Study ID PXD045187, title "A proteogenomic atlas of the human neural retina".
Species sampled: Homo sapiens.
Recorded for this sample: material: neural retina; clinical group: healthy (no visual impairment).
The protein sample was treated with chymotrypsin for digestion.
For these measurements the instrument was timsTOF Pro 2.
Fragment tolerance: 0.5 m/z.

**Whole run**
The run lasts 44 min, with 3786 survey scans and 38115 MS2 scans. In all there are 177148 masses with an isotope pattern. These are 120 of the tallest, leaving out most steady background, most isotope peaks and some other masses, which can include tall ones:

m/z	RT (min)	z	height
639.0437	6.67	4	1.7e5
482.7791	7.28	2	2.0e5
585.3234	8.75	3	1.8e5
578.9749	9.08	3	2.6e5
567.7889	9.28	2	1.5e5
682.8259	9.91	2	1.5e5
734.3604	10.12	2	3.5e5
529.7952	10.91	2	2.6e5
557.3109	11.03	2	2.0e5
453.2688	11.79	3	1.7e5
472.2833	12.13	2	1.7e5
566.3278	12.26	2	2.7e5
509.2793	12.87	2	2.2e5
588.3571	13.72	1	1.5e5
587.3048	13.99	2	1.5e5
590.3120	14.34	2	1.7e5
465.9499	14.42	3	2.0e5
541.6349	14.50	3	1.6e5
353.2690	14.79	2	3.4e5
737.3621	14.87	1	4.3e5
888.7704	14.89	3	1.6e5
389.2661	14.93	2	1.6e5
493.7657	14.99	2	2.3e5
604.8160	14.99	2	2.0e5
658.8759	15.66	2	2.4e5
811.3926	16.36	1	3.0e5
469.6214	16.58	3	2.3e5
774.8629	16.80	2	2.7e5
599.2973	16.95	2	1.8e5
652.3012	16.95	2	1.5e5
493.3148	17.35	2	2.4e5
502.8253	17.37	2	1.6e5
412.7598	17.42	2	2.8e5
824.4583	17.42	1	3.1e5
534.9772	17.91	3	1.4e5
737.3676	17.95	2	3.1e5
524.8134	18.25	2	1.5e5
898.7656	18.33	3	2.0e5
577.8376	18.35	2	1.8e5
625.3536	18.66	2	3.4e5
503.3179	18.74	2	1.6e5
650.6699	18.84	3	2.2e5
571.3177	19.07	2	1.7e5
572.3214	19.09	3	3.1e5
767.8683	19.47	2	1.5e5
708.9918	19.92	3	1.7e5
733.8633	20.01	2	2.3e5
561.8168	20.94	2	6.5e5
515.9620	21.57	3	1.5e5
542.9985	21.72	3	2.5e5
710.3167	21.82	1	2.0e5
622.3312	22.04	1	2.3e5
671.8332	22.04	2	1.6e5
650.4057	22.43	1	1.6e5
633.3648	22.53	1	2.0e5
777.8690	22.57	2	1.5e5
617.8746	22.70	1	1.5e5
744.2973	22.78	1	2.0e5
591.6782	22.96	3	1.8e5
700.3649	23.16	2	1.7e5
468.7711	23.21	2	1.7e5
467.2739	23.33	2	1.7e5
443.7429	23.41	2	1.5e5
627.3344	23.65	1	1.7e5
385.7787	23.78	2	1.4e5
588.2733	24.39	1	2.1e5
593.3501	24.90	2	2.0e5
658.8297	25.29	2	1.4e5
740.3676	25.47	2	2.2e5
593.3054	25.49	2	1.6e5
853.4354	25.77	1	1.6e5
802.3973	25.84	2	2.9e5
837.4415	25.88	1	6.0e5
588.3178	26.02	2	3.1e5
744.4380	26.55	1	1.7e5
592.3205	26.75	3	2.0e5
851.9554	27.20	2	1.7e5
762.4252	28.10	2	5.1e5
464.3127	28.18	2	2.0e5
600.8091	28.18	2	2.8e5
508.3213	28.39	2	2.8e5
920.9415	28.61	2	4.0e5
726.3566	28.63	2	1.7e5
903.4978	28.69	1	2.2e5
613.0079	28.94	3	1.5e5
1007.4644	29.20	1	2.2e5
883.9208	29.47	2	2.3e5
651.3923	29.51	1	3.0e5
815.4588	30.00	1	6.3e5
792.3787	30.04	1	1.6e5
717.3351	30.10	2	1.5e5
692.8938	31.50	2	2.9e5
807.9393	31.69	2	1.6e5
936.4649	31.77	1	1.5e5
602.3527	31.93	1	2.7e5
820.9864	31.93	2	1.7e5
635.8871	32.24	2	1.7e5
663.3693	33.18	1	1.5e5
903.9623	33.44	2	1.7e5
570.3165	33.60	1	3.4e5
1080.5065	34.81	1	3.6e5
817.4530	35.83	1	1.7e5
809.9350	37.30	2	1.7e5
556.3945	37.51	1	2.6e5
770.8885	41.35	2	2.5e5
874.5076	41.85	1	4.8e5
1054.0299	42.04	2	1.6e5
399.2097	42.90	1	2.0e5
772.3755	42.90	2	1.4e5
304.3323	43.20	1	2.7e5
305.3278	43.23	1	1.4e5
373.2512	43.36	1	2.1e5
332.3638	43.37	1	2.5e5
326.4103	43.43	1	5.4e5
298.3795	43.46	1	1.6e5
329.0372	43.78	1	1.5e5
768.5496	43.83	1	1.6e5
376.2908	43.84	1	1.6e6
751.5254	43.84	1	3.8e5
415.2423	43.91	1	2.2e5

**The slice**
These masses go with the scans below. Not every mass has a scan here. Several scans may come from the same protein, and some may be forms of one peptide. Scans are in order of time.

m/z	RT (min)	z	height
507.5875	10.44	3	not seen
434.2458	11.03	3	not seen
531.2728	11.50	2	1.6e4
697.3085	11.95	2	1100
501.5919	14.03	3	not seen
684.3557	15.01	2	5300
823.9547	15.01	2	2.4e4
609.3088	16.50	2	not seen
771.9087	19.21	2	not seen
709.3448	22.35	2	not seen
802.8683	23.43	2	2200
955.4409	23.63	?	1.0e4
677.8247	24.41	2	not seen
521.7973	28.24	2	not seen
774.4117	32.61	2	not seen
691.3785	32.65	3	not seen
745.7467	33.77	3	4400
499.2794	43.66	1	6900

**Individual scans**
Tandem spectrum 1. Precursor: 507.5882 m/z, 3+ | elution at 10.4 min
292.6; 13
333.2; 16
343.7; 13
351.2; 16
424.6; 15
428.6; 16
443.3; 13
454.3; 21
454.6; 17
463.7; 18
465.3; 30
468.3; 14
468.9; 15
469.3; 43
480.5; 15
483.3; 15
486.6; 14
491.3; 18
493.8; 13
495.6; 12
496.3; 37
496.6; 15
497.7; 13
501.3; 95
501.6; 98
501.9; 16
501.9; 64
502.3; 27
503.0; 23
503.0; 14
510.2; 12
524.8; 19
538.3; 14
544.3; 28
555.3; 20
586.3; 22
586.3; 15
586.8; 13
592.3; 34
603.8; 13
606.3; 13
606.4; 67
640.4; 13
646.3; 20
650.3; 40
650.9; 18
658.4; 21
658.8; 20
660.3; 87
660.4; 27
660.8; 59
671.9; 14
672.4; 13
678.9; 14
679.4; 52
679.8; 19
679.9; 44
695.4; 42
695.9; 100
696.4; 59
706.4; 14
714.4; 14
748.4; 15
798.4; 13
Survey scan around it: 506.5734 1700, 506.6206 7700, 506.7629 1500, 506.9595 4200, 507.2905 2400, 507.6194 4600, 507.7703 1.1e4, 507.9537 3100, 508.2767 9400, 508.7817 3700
Plausible peptides:
  YGKVEHTNTGTKW 0.99
Protein: Glycogen phosphorylase, liver form (PYGL, P06737)
Interpreted peaks:
501.6  p-H2O^3
679.4  y12^2
592.3  y5
465.3  b8^2
544.3  b10^2
658.8  b12^2
491.3  y4
650.9  y11^2
333.2  y2
706.4  y6
714.4  b6
586.8  y10^2

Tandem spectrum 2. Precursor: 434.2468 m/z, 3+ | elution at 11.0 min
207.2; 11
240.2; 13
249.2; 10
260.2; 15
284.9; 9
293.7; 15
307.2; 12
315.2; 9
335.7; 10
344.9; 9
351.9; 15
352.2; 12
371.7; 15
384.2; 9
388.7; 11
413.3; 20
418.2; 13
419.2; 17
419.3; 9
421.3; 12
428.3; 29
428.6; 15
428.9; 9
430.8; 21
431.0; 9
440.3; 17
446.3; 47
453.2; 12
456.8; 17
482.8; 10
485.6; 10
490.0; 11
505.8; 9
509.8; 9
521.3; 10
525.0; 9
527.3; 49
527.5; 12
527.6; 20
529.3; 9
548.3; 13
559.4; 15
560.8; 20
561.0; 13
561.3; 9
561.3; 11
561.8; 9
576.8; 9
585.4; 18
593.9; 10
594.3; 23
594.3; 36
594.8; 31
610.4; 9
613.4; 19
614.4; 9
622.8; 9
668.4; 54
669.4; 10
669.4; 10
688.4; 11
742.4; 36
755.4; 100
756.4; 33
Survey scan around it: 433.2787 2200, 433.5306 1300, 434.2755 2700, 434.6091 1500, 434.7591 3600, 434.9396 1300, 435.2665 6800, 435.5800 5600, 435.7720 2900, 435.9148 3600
Plausible peptides:
  RKQAEEIGEKL 0.99
Protein: Plectin (PLEC, Q15149)
Interpreted peaks:
446.3  y4
742.4  b6
413.3  b3
613.4  b5
585.4  b10^2
456.8  b8^2
559.4  y5
260.2  y2
371.7  b6^2
307.2  b5^2
688.4  y6
207.2  b3^2
521.3  b9^2
614.4  b5 iso1
344.9  y6^2

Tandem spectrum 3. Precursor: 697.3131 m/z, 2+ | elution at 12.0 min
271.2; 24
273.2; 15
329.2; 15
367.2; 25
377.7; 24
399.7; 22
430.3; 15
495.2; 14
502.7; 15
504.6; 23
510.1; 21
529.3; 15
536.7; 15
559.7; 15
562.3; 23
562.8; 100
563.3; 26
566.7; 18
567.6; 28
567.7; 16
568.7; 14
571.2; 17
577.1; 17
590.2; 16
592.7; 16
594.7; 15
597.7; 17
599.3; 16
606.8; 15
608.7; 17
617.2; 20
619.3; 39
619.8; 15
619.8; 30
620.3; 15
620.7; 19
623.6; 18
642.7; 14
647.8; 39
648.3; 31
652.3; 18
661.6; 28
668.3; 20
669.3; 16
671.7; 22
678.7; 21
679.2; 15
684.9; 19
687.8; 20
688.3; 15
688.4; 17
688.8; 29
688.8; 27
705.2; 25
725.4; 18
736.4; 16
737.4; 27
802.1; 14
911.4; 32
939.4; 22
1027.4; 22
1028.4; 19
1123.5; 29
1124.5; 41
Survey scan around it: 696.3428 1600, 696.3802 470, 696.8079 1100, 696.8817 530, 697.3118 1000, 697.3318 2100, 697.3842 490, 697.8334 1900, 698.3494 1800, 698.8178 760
Plausible peptides:
  VGNPDGEGEATKGY 0.99
Protein: Glucose-6-phosphate 1-dehydrogenase (G6PD, P11413)
Interpreted peaks:
619.3  y12^2
647.8  y13^2
911.4  y9
1123.5  y11
367.2  y3
271.2  b3
562.3  y11^2
1027.4  b11
668.3  y6
652.3  b7-NH3
725.4  y7
688.4  p-H2O^2

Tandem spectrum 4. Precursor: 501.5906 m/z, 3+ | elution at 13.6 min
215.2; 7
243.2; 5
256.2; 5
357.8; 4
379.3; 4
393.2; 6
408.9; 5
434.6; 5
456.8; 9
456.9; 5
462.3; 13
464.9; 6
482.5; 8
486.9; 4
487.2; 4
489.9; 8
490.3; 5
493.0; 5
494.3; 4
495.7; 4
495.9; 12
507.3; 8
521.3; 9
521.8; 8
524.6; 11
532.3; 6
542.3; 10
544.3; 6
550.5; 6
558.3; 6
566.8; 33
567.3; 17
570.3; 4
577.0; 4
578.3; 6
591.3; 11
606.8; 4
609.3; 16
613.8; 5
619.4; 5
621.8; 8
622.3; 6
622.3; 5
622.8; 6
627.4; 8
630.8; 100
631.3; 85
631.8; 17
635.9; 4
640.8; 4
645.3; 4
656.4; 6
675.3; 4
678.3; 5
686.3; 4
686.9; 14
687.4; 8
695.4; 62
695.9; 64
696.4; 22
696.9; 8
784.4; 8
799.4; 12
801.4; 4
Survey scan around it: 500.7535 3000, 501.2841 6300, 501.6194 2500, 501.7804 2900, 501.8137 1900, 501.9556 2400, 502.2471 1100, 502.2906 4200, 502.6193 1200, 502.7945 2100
Plausible peptides:
  LEQERQQEIAKM 0.99
Protein: Splicing factor 3B subunit 2 (SF3B2, Q13435)
Interpreted peaks:
630.8  y10^2
695.4  y11^2
566.8  y9^2
462.3  y4
495.9  p-H2O^3
591.3  y5
521.3  b8^2
456.8  b7^2
784.4  b6
215.2  a2
656.4  b5
243.2  b2

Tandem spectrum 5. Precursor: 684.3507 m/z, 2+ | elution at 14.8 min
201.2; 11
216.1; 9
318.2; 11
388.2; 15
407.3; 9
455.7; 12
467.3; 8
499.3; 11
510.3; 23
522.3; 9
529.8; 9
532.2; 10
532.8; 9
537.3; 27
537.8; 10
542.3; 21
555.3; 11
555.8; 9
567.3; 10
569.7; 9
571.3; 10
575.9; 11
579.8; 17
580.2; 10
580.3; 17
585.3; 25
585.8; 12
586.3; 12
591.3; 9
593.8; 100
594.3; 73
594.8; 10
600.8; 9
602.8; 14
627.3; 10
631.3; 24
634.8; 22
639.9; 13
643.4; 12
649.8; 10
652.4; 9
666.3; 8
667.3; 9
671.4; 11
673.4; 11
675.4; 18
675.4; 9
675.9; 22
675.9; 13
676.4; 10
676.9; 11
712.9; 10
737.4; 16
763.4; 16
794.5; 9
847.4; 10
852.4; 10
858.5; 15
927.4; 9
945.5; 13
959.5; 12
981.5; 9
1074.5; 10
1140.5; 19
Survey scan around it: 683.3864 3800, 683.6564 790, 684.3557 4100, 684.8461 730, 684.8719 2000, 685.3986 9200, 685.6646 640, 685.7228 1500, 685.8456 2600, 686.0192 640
Plausible peptides:
  VKC(cam)QDKVSQLY 0.99
Protein: Glycogen phosphorylase, liver form (PYGL, P06737)
Interpreted peaks:
593.8  b10^2
631.3  b5
510.3  y4
634.8  y10^2
1140.5  y9
675.4  p-H2O^2
737.4  y6
858.5  b7
388.2  b3
945.5  b8
499.3  b4-NH3
852.4  y7
927.4  b8-H2O
591.3  y5-H2O

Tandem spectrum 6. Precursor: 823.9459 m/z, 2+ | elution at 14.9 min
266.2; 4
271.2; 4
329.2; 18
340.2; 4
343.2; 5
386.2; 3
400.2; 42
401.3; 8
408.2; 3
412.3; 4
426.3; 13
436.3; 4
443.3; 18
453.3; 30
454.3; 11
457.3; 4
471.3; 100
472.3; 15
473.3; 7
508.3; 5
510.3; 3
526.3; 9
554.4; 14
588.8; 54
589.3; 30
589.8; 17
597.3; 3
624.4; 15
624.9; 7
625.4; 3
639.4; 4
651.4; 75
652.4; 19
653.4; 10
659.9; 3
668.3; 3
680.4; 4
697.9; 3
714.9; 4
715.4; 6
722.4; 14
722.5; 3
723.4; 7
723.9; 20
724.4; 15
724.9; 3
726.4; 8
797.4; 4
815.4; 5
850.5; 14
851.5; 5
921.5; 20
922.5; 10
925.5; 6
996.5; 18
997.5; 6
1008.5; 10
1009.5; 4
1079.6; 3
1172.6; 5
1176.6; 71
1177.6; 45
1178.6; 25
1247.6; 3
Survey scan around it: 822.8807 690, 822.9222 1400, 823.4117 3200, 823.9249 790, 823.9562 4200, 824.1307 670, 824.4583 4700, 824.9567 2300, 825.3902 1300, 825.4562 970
Plausible peptides:
  SIQAAPASAQAPPPAAAK 0.99
Protein: Heat shock protein beta-6 (HSPB6, O14558)
Interpreted peaks:
471.3  b5
651.4  y7
1176.6  y13
588.8  y13^2
1177.6  y13 iso1
400.2  b4
453.3  b5-H2O
921.5  y10
723.9  y16^2
652.4  y7 iso1
996.5  b11
329.2  b3
443.3  a5
472.3  b5 iso1
624.4  y14^2
722.4  y8
554.4  y6
850.5  y9
1008.5  y11
922.5  y10 iso1
726.4  b8
401.3  b4 iso1
925.5  b10
997.5  b11 iso1
343.2  y4-NH3
851.5  y9 iso1
1172.6  b13-H2O
797.4  b9
1009.5  y11 iso1
271.2  y3-H2O
457.3  y5
639.4  b7
659.9  y15^2
1247.6  y14
1079.6  y12

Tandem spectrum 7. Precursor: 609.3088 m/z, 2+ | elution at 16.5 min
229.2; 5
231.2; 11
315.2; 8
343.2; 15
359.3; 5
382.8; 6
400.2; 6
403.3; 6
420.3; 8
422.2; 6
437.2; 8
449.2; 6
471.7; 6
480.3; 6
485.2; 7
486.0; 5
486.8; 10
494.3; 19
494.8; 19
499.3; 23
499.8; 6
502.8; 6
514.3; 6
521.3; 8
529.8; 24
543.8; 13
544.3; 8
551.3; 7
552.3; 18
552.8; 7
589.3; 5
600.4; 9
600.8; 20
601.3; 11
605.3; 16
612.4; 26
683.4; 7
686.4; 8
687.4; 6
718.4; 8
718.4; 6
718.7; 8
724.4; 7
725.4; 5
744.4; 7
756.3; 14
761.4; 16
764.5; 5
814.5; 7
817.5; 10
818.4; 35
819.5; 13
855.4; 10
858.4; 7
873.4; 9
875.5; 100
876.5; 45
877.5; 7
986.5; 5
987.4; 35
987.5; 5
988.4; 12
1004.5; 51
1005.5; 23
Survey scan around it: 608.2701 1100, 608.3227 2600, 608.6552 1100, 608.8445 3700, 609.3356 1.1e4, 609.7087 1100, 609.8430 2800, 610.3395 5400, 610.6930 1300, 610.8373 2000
Plausible peptides:
  GGVEGGGTRSEVL 0.99
Protein: N-acetyl-D-glucosamine kinase (NAGK, Q9UJ70)
Interpreted peaks:
875.5  y9
1004.5  y10
876.5  y9 iso1
987.4  b11
818.4  y8
1005.5  y10 iso1
552.3  y11^2
761.4  y7
343.2  b4
819.5  y8 iso1
231.2  y2
600.4  p-H2O^2
315.2  a4
686.4  y6-H2O
744.4  y7-NH3
514.3  b7
502.8  y10^2
400.2  b5
986.5  y10-H2O

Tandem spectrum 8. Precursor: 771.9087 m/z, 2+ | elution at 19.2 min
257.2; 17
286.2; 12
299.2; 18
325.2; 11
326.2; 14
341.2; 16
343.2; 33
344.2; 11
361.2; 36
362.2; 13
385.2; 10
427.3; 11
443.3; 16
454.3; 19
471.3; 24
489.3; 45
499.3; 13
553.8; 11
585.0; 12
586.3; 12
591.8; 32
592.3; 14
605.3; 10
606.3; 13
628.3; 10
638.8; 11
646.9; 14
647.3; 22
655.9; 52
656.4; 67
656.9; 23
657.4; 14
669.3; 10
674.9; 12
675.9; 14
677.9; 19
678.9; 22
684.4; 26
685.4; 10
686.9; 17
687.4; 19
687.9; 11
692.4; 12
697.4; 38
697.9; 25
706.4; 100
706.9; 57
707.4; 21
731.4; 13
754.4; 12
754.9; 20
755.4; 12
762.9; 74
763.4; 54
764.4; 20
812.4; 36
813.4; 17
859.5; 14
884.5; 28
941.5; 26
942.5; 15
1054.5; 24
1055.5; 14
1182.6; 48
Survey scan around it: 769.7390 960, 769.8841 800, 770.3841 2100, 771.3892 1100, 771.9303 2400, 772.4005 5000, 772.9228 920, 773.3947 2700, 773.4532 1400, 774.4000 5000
Plausible peptides:
  AVQQKEQELQQTL 0.99
Protein: Plectin (PLEC, Q15149)
Interpreted peaks:
706.4  b12^2
762.9  p-H2O^2
655.9  b11^2
1182.6  b10
489.3  y4
812.4  b7
361.2  y3
591.8  b10^2
684.4  b6
941.5  b8
1054.5  b9
471.3  y4-H2O or b8^2
299.2  b3
686.9  y11^2
813.4  b7 iso1
942.5  b8 iso1
859.5  y7
1055.5  b9 iso1
731.4  y6
362.2  y3 iso1
427.3  b4
685.4  b6 iso1

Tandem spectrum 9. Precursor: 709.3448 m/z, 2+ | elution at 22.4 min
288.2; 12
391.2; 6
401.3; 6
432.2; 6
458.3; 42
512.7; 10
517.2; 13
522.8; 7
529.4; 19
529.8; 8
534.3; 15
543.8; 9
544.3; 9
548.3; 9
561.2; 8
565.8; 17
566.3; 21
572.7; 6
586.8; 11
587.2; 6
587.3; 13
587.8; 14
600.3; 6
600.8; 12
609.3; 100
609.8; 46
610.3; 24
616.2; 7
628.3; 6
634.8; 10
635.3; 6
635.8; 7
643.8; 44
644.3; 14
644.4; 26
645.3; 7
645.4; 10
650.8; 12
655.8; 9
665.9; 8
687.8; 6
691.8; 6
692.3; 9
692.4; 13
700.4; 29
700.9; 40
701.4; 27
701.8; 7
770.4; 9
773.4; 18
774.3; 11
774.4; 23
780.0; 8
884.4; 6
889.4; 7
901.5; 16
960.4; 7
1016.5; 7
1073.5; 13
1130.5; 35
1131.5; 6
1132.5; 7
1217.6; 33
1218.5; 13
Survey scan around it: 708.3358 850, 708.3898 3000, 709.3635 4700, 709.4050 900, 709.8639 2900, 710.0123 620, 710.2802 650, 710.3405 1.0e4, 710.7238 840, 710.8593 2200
Plausible peptides:
  SLSGGDQEDAGRIL 0.99
Protein: N-acetyl-D-glucosamine kinase (NAGK, Q9UJ70)
Interpreted peaks:
609.3  y12^2
643.8  b13^2
458.3  y4
1130.5  y11
1217.6  y12
700.4  p-H2O^2
644.4  y6
774.4  b8
529.4  y5
773.4  y7
565.8  y11^2
901.5  y8
587.3  b12^2
517.2  b6
1073.5  y10
1218.5  y12 iso1
288.2  b3
665.9  y13^2
889.4  b9
645.3  b7
1016.5  y9
960.4  b10
884.4  y8-NH3
600.3  y12-H2O^2
1131.5  y11 iso1
401.3  y3
628.3  b7-NH3

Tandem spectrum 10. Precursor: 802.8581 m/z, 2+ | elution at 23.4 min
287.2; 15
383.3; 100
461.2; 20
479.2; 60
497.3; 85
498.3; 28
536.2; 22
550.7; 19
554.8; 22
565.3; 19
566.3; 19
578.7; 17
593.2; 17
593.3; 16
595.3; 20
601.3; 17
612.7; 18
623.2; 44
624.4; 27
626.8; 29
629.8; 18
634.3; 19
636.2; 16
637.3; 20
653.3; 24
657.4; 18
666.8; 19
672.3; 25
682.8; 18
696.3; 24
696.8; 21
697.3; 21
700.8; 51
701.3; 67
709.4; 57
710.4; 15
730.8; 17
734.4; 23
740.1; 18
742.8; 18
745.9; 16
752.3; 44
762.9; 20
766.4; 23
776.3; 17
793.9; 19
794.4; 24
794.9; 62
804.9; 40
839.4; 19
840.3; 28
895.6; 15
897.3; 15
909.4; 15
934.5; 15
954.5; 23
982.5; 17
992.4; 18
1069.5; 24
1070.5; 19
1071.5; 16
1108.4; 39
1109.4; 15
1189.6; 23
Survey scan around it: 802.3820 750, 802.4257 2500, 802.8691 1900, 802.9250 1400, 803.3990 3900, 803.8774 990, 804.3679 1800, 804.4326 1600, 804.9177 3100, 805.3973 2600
Plausible peptides:
  RLINPDGSESGC(cam)GGW 0.99
Protein: N-acetyl-D-glucosamine kinase (NAGK, Q9UJ70)
Interpreted peaks:
383.3  b3
497.3  b4
479.2  y4
709.4  b6
700.8  b14^2
623.2  y6
752.3  y7
1108.4  y11
498.3  b4 iso1
1069.5  b10
954.5  a9
766.4  b7
536.2  y5
461.2  y4-H2O
1070.5  b10 iso1
793.9  p-H2O^2
839.4  y8
982.5  b9
710.4  b6 iso1
1109.4  y11 iso1

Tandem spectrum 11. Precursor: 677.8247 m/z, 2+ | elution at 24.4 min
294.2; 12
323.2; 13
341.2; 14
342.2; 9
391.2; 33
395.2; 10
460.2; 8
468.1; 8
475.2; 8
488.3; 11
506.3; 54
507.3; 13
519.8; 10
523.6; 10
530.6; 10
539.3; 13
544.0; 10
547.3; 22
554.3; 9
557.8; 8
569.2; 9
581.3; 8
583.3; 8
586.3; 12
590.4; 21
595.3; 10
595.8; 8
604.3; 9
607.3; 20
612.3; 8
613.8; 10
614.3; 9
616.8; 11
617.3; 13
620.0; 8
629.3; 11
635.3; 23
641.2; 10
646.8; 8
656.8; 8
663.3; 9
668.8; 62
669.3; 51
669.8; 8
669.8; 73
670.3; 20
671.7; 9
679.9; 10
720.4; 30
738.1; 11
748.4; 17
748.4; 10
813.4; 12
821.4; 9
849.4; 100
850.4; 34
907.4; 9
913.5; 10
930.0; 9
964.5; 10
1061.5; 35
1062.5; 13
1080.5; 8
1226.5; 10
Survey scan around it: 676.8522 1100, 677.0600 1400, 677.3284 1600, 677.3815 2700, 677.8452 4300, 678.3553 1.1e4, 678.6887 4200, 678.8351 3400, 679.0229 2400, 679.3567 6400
Plausible peptides:
  KDFSELEPDKF 0.99
Protein: Glycogen phosphorylase, liver form (PYGL, P06737)
Interpreted peaks:
849.4  b7
668.8  p-H2O^2
506.3  y4
1061.5  b9
850.4  b7 iso1
391.2  b3
720.4  b6
635.3  y5
607.3  b5
748.4  y6
507.3  y4 iso1
617.3  y5-H2O
1062.5  b9 iso1
294.2  y2
488.3  y4-H2O
964.5  y8
613.8  y10^2
1226.5  y10
821.4  a7
460.2  b4-H2O
595.8  b10^2

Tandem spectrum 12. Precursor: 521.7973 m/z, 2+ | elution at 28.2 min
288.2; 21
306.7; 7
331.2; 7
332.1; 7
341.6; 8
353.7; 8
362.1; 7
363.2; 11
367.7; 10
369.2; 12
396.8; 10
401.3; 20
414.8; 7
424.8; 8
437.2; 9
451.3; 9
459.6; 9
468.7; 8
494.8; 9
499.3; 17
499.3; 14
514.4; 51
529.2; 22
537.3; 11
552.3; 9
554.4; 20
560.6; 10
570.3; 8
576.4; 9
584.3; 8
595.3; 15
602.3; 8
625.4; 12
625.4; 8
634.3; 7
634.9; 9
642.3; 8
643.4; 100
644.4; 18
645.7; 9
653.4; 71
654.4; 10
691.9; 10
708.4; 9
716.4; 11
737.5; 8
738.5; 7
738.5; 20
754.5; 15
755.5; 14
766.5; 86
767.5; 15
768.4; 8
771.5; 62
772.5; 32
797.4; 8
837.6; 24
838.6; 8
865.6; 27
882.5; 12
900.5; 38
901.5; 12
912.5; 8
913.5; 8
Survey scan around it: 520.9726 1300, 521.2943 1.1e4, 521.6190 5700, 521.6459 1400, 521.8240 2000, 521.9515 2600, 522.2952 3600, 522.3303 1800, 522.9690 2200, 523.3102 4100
Plausible peptides:
  AAEQELIRL 0.99
Protein: Plectin (PLEC, Q15149)
Interpreted peaks:
643.4  y5
771.5  y6
514.4  y4
900.5  y7
772.5  y6 iso1
529.2  b5
288.2  y2
401.3  y3
644.4  y5 iso1
754.5  y6-NH3
901.5  y7 iso1
882.5  y7-H2O
642.3  b6
737.5  b7-H2O

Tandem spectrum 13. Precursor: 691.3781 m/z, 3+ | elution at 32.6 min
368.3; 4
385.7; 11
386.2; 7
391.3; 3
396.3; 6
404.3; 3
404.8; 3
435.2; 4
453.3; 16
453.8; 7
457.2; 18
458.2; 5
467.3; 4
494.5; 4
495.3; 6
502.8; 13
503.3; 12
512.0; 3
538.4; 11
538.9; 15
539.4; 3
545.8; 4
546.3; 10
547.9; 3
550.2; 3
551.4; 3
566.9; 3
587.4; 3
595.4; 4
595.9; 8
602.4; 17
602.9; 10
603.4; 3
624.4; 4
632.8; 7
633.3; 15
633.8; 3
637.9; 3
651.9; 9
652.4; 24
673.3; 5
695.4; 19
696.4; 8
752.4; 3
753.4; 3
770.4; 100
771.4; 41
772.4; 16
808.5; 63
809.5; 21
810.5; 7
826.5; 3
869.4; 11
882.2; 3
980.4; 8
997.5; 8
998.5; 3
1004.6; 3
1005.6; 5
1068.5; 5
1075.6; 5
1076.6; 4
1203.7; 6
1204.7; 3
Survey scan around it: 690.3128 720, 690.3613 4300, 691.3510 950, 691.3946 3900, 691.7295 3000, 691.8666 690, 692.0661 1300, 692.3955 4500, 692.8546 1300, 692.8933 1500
Plausible peptides:
  LRAPSVALPVAQVPTDPGHF 0.99
Protein: Heat shock protein beta-6 (HSPB6, O14558)
Interpreted peaks:
770.4  y7
808.5  b8 or b16^2
771.4  y7 iso1
695.4  b7
457.2  y4
602.4  b12^2
453.3  b9^2
502.8  b10^2
385.7  y7^2
538.4  b11^2
869.4  y8
651.9  b13^2
997.5  y9
696.4  b7 iso1
632.8  y12^2
1203.7  b12
458.2  y4 iso1
1075.6  b11
673.3  y6
1068.5  y10
624.4  b6
435.2  y8^2
1076.6  b11 iso1
1004.6  b10
404.8  b8^2
998.5  y9 iso1
1204.7  b12 iso1
752.4  y7-H2O

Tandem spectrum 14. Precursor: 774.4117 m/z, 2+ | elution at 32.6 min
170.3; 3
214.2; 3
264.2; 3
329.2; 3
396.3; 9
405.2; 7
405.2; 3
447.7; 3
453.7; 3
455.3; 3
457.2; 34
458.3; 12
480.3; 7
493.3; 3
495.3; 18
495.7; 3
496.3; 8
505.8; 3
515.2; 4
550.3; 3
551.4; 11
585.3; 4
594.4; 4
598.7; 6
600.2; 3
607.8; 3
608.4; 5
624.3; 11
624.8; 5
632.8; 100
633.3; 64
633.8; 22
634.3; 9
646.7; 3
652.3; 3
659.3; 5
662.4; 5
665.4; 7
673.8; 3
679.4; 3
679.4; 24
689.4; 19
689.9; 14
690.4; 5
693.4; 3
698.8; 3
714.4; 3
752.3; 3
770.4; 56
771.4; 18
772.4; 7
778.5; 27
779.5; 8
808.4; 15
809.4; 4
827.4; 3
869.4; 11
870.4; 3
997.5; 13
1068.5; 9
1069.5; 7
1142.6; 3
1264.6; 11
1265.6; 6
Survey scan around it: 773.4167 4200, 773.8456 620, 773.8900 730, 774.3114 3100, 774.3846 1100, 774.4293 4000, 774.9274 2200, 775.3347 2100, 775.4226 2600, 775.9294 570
Compared with scan 13, this peptide measures about 524.30 Da lighter. Recurring here: scan 13's y4, y7, y8, y9, y10 and y12^2. Shifted by that mass: scan 13's b10 to 480.3 (b5 here), b11 to 551.4 (b6 here), b12 to 679.4 (b7 here).
Plausible peptides:
  VALPVAQVPTDPGHF 0.99
Protein: Heat shock protein beta-6 (HSPB6, O14558)
Interpreted peaks:
632.8  y12^2
770.4  y7
457.2  y4
778.5  b8
679.4  b7
689.4  y13^2
771.4  y7 iso1
997.5  y9
458.3  y4 iso1
551.4  b6
869.4  y8
1264.6  y12
1068.5  y10
779.5  b8 iso1
1069.5  y10 iso1
480.3  b5
1265.6  y12 iso1
662.4  b7-NH3
752.3  y7-H2O
870.4  y8 iso1

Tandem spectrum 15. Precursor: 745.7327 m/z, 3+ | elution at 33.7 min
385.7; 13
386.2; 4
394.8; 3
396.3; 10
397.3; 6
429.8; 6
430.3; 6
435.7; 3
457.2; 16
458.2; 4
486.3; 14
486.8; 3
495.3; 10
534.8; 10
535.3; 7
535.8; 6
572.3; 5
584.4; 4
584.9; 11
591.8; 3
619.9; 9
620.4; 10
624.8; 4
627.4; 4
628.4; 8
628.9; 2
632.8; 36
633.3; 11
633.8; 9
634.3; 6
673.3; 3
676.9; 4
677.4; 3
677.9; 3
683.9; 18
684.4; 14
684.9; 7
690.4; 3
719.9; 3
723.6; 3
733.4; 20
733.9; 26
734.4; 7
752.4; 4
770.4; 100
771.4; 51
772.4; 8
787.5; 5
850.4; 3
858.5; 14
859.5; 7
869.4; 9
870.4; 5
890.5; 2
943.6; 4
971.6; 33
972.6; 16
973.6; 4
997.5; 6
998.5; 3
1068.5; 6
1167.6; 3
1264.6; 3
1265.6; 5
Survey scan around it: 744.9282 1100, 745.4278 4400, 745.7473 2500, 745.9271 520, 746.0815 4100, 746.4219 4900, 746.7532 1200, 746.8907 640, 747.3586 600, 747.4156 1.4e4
Relative to scan 13, the neutral mass is about 163.06 Da heavier. Shared peaks include that scan's y4, y6, y7, y7^2, y8, y9, y10 and y12^2. Shifted by that mass, divided by the ion's charge: scan 13's b6 to 787.5 (b7 here), b7 to 858.5 (b8 here), b11^2 to 619.9 (b12^2 here), b12^2 to 683.9 (b13^2 here), b13^2 to 733.4 (b14^2 here).
Plausible peptides:
  YLRAPSVALPVAQVPTDPGHF 0.99
Protein: Heat shock protein beta-6 (HSPB6, O14558)
Interpreted peaks:
770.4  y7
771.4  y7 iso1
632.8  y12^2
971.6  b9
733.4  b14^2
683.9  b13^2
457.2  y4
972.6  b9 iso1
858.5  b8
486.3  b4-H2O or b9^2
385.7  y7^2
534.8  b10^2 or y10^2
619.9  b12^2
869.4  y8
859.5  b8 iso1
1068.5  y10
429.8  b8^2
997.5  y9
787.5  b7
572.3  y5
870.4  y8 iso1
458.2  y4 iso1
752.4  y7-H2O
943.6  a9
1167.6  y11
673.3  y6
998.5  y9 iso1
1264.6  y12

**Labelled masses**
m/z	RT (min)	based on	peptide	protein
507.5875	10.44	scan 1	YGKVEHTNTGTKW	PYGL
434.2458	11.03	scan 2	RKQAEEIGEKL	PLEC
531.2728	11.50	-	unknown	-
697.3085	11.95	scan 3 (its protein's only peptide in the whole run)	VGNPDGEGEATKGY	G6PD (rests on one peptide)
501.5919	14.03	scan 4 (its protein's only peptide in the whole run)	LEQERQQEIAKM	SF3B2 (rests on one peptide)
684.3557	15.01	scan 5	VKC(cam)QDKVSQLY	PYGL
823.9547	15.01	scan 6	SIQAAPASAQAPPPAAAK	HSPB6
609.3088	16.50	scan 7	GGVEGGGTRSEVL	NAGK
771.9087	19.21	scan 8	AVQQKEQELQQTL	PLEC
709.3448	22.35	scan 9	SLSGGDQEDAGRIL	NAGK
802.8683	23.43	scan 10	RLINPDGSESGC(cam)GGW	NAGK
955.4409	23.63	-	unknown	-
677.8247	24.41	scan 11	KDFSELEPDKF	PYGL
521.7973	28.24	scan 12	AAEQELIRL	PLEC
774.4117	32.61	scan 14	VALPVAQVPTDPGHF	HSPB6
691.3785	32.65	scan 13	LRAPSVALPVAQVPTDPGHF	HSPB6
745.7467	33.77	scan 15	YLRAPSVALPVAQVPTDPGHF	HSPB6
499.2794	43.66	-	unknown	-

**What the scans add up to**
- Scans 1, 5 and 11: 3 peptides of Glycogen phosphorylase, liver form (PYGL, P06737). These scans cover residues 204-216, 470-480 and 782-792 of its 847 residues.
- Scans 2, 8 and 12: 3 peptides of Plectin (PLEC, Q15149). These scans cover residues 1847-1855, 2194-2206 and 2544-2554 of its 4684 residues.
- Scans 6, 13, 14 and 15: 4 peptides of Heat shock protein beta-6 (HSPB6, O14558). These scans cover residues 54-74 and 143-160 of its 160 residues.
- Scans 7, 9 and 10: 3 peptides of N-acetyl-D-glucosamine kinase (NAGK, Q9UJ70). These scans cover residues 6-18, 74-87 and 132-146 of its 344 residues.